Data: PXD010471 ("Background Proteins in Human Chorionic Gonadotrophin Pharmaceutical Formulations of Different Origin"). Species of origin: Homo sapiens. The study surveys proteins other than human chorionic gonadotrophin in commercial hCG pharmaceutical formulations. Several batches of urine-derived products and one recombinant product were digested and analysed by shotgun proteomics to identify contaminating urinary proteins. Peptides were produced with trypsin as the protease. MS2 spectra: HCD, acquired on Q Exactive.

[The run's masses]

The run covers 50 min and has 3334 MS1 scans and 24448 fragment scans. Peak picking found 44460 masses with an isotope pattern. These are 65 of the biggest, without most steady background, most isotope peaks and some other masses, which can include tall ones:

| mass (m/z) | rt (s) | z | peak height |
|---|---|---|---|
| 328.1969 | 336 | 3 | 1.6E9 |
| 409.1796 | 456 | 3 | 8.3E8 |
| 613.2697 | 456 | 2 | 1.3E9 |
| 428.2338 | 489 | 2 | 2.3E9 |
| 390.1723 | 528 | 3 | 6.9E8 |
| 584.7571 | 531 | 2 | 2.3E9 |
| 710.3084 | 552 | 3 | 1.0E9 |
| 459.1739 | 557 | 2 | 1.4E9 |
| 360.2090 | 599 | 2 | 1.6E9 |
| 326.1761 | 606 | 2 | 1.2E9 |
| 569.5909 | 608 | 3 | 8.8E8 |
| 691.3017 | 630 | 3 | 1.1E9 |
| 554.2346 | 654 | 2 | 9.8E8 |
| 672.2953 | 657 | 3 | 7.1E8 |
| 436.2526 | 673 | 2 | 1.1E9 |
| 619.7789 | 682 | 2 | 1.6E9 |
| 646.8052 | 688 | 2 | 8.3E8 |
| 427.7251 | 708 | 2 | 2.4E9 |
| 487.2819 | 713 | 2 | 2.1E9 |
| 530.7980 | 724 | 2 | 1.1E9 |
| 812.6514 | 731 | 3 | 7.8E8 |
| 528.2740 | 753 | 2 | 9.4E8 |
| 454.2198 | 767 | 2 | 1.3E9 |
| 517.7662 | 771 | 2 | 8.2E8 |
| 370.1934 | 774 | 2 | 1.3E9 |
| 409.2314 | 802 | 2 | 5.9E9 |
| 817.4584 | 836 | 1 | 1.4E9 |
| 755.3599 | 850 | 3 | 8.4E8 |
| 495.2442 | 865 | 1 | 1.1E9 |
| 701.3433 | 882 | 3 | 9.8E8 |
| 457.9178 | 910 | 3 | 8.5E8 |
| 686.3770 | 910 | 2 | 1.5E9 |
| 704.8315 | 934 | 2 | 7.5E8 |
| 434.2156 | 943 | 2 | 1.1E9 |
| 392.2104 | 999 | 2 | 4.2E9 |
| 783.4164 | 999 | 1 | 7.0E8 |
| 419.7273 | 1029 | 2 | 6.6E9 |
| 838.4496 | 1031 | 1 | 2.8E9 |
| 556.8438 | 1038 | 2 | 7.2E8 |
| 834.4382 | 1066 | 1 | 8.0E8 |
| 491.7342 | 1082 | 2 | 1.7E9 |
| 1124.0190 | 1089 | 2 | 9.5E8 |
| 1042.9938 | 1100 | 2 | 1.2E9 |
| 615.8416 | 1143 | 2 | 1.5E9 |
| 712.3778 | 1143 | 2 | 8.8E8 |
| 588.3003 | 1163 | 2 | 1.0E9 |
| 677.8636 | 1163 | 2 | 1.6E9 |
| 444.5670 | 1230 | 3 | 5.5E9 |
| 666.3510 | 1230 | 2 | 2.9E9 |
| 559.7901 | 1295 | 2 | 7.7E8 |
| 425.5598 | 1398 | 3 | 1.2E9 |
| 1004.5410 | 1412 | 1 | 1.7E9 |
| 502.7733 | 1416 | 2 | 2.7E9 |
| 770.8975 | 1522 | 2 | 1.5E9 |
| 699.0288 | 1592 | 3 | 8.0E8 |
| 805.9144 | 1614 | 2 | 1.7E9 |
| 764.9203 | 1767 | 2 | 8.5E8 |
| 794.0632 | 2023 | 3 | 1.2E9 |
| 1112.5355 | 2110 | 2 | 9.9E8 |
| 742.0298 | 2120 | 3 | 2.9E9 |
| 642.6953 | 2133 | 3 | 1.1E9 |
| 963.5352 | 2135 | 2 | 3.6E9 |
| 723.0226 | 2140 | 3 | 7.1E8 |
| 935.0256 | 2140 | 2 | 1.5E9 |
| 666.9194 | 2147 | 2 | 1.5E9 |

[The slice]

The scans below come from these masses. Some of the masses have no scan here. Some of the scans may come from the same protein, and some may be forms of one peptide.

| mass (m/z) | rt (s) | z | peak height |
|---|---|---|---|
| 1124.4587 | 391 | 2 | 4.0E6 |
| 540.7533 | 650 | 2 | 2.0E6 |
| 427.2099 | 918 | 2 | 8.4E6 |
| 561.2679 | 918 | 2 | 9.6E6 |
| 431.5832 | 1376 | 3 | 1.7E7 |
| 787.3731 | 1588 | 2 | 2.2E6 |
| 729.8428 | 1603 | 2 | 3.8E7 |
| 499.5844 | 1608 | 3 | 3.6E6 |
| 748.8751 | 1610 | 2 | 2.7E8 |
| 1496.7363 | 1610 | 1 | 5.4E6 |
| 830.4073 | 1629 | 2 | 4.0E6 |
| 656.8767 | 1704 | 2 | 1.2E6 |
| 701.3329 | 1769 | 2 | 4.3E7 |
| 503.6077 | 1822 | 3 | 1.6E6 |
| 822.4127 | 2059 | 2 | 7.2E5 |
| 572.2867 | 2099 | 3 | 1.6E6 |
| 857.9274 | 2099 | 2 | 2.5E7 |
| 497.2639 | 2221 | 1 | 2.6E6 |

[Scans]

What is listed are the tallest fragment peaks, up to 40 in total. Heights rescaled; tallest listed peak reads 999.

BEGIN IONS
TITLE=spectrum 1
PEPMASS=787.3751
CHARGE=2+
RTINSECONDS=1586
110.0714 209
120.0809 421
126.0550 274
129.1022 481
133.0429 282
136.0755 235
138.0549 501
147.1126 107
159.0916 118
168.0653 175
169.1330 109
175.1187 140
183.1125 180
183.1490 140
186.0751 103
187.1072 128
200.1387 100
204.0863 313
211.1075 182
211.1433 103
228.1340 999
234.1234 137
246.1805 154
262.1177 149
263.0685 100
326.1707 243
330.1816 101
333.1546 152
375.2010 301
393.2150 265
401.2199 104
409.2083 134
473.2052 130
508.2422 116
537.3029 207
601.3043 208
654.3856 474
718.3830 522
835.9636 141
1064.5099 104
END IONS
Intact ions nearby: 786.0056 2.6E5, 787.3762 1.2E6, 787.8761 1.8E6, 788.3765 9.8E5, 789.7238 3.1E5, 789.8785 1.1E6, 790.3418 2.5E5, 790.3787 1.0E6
Candidates, best first:
1. INFAC(cam)SYPLDM(ox)KV (99%)
Peak annotations:
- 120.0809: imm. F
- 133.0429: imm. C(cam)
- 136.0755: imm. Y
- 200.1387: a2
- 211.1075: b2-NH3
- 228.1340: b2
- 246.1805: y2
- 326.1707: int PLD
- 333.1546: int NFA
- 375.2010: b3
- 393.2150: y3
- 473.2052: int PLDM(ox)
- 508.2422: y4
- 601.3043: int PLDM(ox)K
- 718.3830: y6
- 1064.5099: y9-CH4SO

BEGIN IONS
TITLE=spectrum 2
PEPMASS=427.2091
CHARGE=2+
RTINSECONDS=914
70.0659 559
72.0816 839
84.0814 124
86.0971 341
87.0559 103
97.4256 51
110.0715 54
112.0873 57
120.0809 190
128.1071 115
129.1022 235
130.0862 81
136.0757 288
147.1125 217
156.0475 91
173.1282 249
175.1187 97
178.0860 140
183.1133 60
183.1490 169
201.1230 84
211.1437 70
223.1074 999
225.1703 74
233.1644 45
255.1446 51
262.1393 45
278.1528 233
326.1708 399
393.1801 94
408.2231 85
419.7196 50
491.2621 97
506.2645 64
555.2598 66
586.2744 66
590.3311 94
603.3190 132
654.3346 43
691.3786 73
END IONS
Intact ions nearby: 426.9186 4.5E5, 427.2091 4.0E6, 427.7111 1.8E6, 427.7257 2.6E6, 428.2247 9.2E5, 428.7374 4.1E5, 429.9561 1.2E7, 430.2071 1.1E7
Candidates, best first:
1. SYPLDMK (95%)
Peak annotations:
- 70.0659: imm. P
- 84.0814: imm. K-NH3
- 86.0971: imm. L/I
- 129.1022: y1-H2O
- 130.0862: y1-NH3
- 136.0757: imm. Y
- 147.1125: y1
- 183.1490: int PL-CO
- 211.1437: int PL
- 223.1074: a2
- 278.1528: y2
- 326.1708: int PLD
- 393.1801: y3
- 506.2645: y4
- 603.3190: y5

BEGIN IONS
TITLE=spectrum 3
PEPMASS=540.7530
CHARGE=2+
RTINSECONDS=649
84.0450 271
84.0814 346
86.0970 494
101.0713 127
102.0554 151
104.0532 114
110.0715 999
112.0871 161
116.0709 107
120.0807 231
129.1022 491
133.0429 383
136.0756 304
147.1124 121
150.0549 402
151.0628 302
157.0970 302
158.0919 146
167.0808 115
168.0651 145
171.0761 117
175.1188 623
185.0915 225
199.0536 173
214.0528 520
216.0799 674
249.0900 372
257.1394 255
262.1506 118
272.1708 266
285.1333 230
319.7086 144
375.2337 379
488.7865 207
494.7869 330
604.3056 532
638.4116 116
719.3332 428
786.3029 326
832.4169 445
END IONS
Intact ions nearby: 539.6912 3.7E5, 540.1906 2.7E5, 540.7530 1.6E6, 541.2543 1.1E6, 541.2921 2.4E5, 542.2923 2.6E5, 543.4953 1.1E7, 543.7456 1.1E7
Candidates, best first:
1. TM(ox)LDGGDLSR (99%)
Peak annotations:
- 86.0970: imm. L/I
- 104.0532: imm. M
- 112.0871: imm. R-NH3
- 158.0919: y1-NH3
- 175.1188: y1
- 185.0915: b2-CH4SO
- 249.0900: b2
- 262.1506: y2
- 375.2337: y3
- 604.3056: y6
- 719.3332: y7
- 832.4169: y8

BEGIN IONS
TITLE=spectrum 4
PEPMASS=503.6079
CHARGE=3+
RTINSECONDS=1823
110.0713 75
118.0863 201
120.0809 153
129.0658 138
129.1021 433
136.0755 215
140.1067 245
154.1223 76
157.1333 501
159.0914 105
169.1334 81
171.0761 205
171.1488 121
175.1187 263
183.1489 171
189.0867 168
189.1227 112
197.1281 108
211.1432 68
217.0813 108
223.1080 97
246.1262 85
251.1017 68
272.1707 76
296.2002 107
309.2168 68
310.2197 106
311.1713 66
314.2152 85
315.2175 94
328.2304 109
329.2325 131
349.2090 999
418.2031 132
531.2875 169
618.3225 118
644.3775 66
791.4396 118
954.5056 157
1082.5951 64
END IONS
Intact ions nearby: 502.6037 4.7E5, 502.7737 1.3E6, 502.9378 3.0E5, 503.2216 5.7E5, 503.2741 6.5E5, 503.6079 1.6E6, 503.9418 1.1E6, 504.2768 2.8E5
Candidates, best first:
1. TDPLKYFIIQDR (99%)
Peak annotations:
- 120.0809: imm. F
- 136.0755: imm. Y
- 175.1187: y1
- 189.0867: a2
- 217.0813: b2
- 418.2031: y3
- 531.2875: y4
- 644.3775: y5
- 791.4396: y6
- 954.5056: y7
- 1082.5951: y8

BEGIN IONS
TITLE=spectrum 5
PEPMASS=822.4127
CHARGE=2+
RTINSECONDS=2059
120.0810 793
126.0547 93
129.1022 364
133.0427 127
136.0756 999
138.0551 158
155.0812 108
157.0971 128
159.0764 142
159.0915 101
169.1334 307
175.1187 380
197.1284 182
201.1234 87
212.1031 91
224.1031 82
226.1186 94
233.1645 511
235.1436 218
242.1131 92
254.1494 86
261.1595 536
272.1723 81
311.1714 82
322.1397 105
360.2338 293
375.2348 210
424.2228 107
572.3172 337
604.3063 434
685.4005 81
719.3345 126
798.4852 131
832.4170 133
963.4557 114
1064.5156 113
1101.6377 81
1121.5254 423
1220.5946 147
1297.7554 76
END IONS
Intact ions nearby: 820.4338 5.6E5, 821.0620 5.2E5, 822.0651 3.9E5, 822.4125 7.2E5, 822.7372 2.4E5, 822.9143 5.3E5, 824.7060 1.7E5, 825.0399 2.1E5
Relative to scan 3, this peptide measures about 563.32 Da heavier. Recurring here: scan 3's y1, y3, y6, y7 and y8.
Candidates, best first:
1. FLYVGTMLDGGDLSR (99%)
Peak annotations:
- 120.0810: imm. F
- 129.1022: int VG-CO
- 136.0756: imm. Y
- 157.0971: int VG
- 159.0764: int GT
- 175.1187: y1
- 201.1234: int LS
- 233.1645: a2
- 261.1595: b2
- 375.2348: y3
- 424.2228: b3
- 604.3063: y6
- 719.3345: y7
- 832.4170: y8
- 963.4557: y9
- 1121.5254: y11
- 1220.5946: y12

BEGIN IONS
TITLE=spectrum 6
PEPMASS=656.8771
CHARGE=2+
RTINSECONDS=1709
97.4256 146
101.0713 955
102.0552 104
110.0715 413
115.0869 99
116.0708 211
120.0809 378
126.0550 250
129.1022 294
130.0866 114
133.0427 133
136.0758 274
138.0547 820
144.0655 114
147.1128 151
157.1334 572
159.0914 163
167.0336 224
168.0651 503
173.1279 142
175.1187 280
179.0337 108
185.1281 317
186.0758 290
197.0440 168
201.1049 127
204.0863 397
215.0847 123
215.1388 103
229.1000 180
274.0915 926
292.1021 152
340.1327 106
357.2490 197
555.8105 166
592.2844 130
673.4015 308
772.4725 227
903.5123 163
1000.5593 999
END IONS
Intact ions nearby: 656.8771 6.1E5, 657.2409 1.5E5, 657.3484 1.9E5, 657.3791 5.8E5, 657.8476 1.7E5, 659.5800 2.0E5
Candidates, best first:
1. ALQPMVSALNIR (99%)
Peak annotations:
- 101.0713: imm. Q
- 157.1334: a2
- 175.1187: y1
- 185.1281: b2
- 555.8105: y10-H2O 2+
- 673.4015: y6
- 772.4725: y7
- 903.5123: y8
- 1000.5593: y9

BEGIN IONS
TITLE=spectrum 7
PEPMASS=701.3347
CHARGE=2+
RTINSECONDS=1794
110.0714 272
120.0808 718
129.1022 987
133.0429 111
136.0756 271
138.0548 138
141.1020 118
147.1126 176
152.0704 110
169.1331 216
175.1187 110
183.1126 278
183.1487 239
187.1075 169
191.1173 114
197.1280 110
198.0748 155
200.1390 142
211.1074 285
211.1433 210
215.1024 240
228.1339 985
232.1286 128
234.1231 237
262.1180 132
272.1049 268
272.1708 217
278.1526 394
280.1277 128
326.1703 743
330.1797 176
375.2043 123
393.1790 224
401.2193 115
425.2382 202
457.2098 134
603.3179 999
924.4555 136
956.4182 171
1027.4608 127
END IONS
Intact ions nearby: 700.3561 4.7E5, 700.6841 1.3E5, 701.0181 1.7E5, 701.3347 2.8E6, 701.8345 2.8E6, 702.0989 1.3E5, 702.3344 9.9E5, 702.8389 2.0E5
Against scan 2, the neutral mass is about 548.25 Da heavier. The peaks in common include scan 2's y1, y2, y3 and y5.
Candidates, best first:
1. INFACSYPLDMK (99%)
Peak annotations:
- 120.0808: imm. F
- 129.1022: y1-H2O
- 136.0756: imm. Y
- 147.1126: y1
- 183.1487: int PL-CO
- 200.1390: a2
- 211.1074: b2-NH3
- 211.1433: int PL
- 228.1339: b2
- 234.1231: int NF-CO
- 262.1180: int NF
- 278.1526: y2
- 326.1703: int PLD
- 375.2043: b3
- 393.1790: y3
- 457.2098: int PLDM
- 603.3179: y5
- 956.4182: y8
- 1027.4608: y9

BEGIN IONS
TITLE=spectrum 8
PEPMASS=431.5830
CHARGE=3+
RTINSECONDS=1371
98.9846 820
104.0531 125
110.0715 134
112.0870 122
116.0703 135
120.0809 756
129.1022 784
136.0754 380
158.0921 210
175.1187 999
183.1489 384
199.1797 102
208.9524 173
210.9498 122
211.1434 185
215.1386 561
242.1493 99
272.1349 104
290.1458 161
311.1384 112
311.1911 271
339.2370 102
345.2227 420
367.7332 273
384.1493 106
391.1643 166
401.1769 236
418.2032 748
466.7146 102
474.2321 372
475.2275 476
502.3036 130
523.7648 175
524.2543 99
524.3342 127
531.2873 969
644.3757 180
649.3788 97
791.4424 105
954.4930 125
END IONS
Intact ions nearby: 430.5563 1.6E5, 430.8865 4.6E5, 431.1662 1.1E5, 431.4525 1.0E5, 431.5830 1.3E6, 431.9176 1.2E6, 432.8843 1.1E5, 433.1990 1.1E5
Against scan 4, the neutral mass is about 216.07 Da lighter. The peaks in common include scan 4's y1, y3, y4, y5, y6 and y7.
Candidates, best first:
1. PLKYFIIQDR (99%)
Peak annotations:
- 112.0870: imm. R-NH3
- 120.0809: imm. F
- 136.0754: imm. Y
- 158.0921: y1-NH3
- 175.1187: y1
- 183.1489: a2
- 211.1434: b2
- 242.1493: int IQ
- 272.1349: y2-H2O
- 290.1458: y2
- 311.1384: int YF
- 339.2370: b3
- 401.1769: y3-NH3
- 418.2032: y3
- 502.3036: b4
- 531.2873: y4
- 644.3757: y5
- 649.3788: b5
- 791.4424: y6
- 954.4930: y7

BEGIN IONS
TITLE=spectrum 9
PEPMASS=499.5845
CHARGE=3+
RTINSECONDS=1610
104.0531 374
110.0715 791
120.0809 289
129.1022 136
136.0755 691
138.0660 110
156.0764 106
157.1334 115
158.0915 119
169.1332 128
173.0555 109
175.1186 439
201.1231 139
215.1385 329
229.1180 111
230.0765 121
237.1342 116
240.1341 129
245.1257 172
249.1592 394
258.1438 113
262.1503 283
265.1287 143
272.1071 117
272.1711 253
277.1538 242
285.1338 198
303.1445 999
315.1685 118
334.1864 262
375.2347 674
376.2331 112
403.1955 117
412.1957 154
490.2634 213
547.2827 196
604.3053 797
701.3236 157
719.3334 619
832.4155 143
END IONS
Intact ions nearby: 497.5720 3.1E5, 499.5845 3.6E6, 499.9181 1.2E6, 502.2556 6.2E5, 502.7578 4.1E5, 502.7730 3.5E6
Compared with scan 5, this peptide measures about 147.08 Da lighter. The peaks in common include scan 5's y1, y3, y6, y7 and y8.
Candidates, best first:
1. LYVGTMLDGGDLSR (99%)
Peak annotations:
- 104.0531: imm. M
- 136.0755: imm. Y
- 158.0915: y1-NH3
- 173.0555: int DG
- 175.1186: y1
- 201.1231: int LS
- 229.1180: int LD
- 230.0765: int DGG
- 240.1341: int VGT-H2O
- 245.1257: y2-NH3
- 249.1592: a2
- 258.1438: int VGT
- 262.1503: y2
- 277.1538: b2
- 375.2347: y3
- 490.2634: y4
- 547.2827: y5
- 604.3053: y6
- 701.3236: y7-H2O
- 719.3334: y7
- 832.4155: y8

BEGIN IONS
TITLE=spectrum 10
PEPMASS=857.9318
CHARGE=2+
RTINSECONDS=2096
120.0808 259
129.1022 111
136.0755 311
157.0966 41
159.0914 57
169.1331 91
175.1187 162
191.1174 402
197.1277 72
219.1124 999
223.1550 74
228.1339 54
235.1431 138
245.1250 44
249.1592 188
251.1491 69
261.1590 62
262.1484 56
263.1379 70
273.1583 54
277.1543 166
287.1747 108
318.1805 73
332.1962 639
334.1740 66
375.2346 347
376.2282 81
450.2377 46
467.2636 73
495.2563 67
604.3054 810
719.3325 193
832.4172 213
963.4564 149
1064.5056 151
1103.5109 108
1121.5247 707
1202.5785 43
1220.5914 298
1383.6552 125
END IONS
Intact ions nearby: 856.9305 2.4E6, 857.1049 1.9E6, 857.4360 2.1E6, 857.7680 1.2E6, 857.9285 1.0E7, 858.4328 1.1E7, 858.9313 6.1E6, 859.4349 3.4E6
Against scan 5, the neutral mass is about 71.04 Da heavier. The peaks in common include scan 5's y1, y3, y6, y7, y8, y9, y11 and y12. Moved by the same mass: that scan's b2 to 332.1962 (b3 here), b3 to 495.2563 (b4 here).
Candidates, best first:
1. AFLYVGTMLDGGDLSR (99%)
Peak annotations:
- 120.0808: imm. F
- 129.1022: int VG-CO
- 136.0755: imm. Y
- 157.0966: int VG
- 175.1187: y1
- 191.1174: a2
- 219.1124: b2
- 235.1431: int YV-CO
- 245.1250: y2-NH3
- 249.1592: int LY-CO
- 261.1590: int FL
- 262.1484: y2
- 263.1379: int YV
- 277.1543: int LY
- 332.1962: b3
- 375.2346: y3
- 467.2636: a4
- 495.2563: b4
- 604.3054: y6
- 719.3325: y7
- 832.4172: y8
- 963.4564: y9
- 1064.5056: y10
- 1103.5109: y11-H2O
- 1121.5247: y11
- 1202.5785: y12-H2O
- 1220.5914: y12
- 1383.6552: y13

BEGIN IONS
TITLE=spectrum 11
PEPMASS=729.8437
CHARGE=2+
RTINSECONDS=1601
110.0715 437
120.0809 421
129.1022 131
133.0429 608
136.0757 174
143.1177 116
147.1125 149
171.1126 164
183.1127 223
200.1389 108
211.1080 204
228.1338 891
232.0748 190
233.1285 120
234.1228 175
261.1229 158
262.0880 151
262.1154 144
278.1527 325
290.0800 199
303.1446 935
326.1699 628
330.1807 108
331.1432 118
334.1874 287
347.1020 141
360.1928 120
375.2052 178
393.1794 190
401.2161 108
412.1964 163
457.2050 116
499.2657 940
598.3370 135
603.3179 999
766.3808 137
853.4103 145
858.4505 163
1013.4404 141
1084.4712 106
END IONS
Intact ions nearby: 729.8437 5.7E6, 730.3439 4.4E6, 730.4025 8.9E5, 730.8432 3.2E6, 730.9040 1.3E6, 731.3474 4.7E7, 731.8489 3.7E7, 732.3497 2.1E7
Against scan 7, this peptide measures about 57.02 Da heavier. Recurring here: scan 7's b2, b3, y1, y2, y3 and y5. Moved by the same mass: scan 7's y8 to 1013.4404, y9 to 1084.4712.
Candidates, best first:
1. INFAC(cam)SYPLDMK (99%)
Peak annotations:
- 120.0809: imm. F
- 129.1022: y1-H2O
- 133.0429: imm. C(cam)
- 136.0757: imm. Y
- 147.1125: y1
- 200.1389: a2
- 211.1080: b2-NH3
- 228.1338: b2
- 261.1229: y2-NH3
- 278.1527: y2
- 326.1699: int PLD
- 375.2052: b3
- 393.1794: y3
- 603.3179: y5
- 766.3808: y6
- 853.4103: y7
- 1013.4404: y8
- 1084.4712: y9

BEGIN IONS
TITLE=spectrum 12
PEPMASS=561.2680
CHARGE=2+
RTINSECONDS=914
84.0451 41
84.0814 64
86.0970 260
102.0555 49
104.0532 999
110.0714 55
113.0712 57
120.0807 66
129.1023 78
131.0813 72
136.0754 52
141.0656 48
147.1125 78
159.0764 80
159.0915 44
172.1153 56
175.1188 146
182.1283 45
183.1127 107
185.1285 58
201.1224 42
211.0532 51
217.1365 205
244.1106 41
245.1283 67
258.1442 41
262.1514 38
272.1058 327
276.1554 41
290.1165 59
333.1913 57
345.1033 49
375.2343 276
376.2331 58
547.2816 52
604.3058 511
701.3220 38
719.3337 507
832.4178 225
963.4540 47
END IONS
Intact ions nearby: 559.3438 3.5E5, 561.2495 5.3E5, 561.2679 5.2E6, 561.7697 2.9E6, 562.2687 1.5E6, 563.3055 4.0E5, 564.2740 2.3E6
Compared with scan 9, the neutral mass is about 375.21 Da lighter. Shared peaks include that scan's y1, y2, y3, y5, y6, y7 and y8.
Candidates, best first:
1. GTMLDGGDLSR (99%)
Peak annotations:
- 86.0970: imm. L/I
- 104.0532: imm. M
- 131.0813: a2
- 141.0656: b2-H2O
- 159.0764: b2
- 175.1188: y1
- 183.1127: int LS-H2O
- 201.1224: int LS
- 245.1283: y2-NH3
- 262.1514: y2
- 272.1058: b3-H2O
- 290.1165: b3
- 345.1033: int DGGD
- 375.2343: y3
- 547.2816: y5
- 604.3058: y6
- 701.3220: y7-H2O
- 719.3337: y7
- 832.4178: y8
- 963.4540: y9

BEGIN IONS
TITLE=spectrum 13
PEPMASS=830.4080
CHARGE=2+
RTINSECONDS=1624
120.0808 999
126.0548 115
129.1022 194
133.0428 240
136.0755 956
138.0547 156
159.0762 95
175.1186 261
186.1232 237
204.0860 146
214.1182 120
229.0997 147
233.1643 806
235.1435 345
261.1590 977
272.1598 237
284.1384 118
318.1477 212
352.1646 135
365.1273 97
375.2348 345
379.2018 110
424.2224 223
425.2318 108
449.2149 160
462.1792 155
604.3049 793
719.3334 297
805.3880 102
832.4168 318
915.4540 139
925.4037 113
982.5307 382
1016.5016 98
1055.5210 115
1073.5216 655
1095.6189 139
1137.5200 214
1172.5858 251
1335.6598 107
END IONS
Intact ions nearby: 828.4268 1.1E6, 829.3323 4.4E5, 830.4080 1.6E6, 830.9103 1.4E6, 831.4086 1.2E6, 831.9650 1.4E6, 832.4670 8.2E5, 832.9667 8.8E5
Compared with scan 5, the neutral mass is about 15.99 Da heavier. The peaks in common include that scan's b2, b3, y1, y3, y6, y7 and y8. Shifted by that mass: scan 5's y11 to 1137.5200.
Candidates, best first:
1. FLYVGTM(ox)LDGGDLSR (99%)
Peak annotations:
- 120.0808: imm. F
- 136.0755: imm. Y
- 159.0762: int GT
- 175.1186: y1
- 233.1643: a2
- 261.1590: b2
- 375.2348: y3
- 424.2224: b3
- 604.3049: y6
- 719.3334: y7
- 832.4168: y8
- 915.4540: y9-CH4SO
- 1016.5016: y10-CH4SO
- 1073.5216: y11-CH4SO
- 1137.5200: y11
- 1172.5858: y12-CH4SO
- 1335.6598: y13-CH4SO

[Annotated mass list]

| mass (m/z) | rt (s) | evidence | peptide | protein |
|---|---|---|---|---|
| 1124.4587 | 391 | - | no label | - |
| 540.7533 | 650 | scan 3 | TM(ox)LDGGDLSR | UMOD |
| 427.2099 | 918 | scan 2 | SYPLDMK | UMOD |
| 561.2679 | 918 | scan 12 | GTMLDGGDLSR | UMOD |
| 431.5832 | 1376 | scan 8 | PLKYFIIQDR | UMOD |
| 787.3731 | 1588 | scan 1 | INFAC(cam)SYPLDM(ox)KV | UMOD |
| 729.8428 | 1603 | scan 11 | INFAC(cam)SYPLDMK | UMOD |
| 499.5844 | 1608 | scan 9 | LYVGTMLDGGDLSR | UMOD |
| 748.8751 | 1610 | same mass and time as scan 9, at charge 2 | LYVGTMLDGGDLSR | UMOD |
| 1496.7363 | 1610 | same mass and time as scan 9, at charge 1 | LYVGTMLDGGDLSR | UMOD |
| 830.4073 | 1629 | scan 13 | FLYVGTM(ox)LDGGDLSR | UMOD |
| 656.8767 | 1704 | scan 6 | ALQPMVSALNIR | UMOD |
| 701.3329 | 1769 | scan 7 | INFACSYPLDMK | UMOD |
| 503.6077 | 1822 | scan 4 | TDPLKYFIIQDR | UMOD |
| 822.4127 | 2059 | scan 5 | FLYVGTMLDGGDLSR | UMOD |
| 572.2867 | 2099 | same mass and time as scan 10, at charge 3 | AFLYVGTMLDGGDLSR | UMOD |
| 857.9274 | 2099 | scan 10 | AFLYVGTMLDGGDLSR | UMOD |
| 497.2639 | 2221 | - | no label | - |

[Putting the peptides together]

- Scans 1, 2, 3, 4, 5, 6, 7, 8, 9, 10, 11, 12 and 13: 11 peptides of Uromodulin (UMOD, P07911). These scans cover residues 421-433, 438-449, 483-498 and 515-526 of its 640 residues.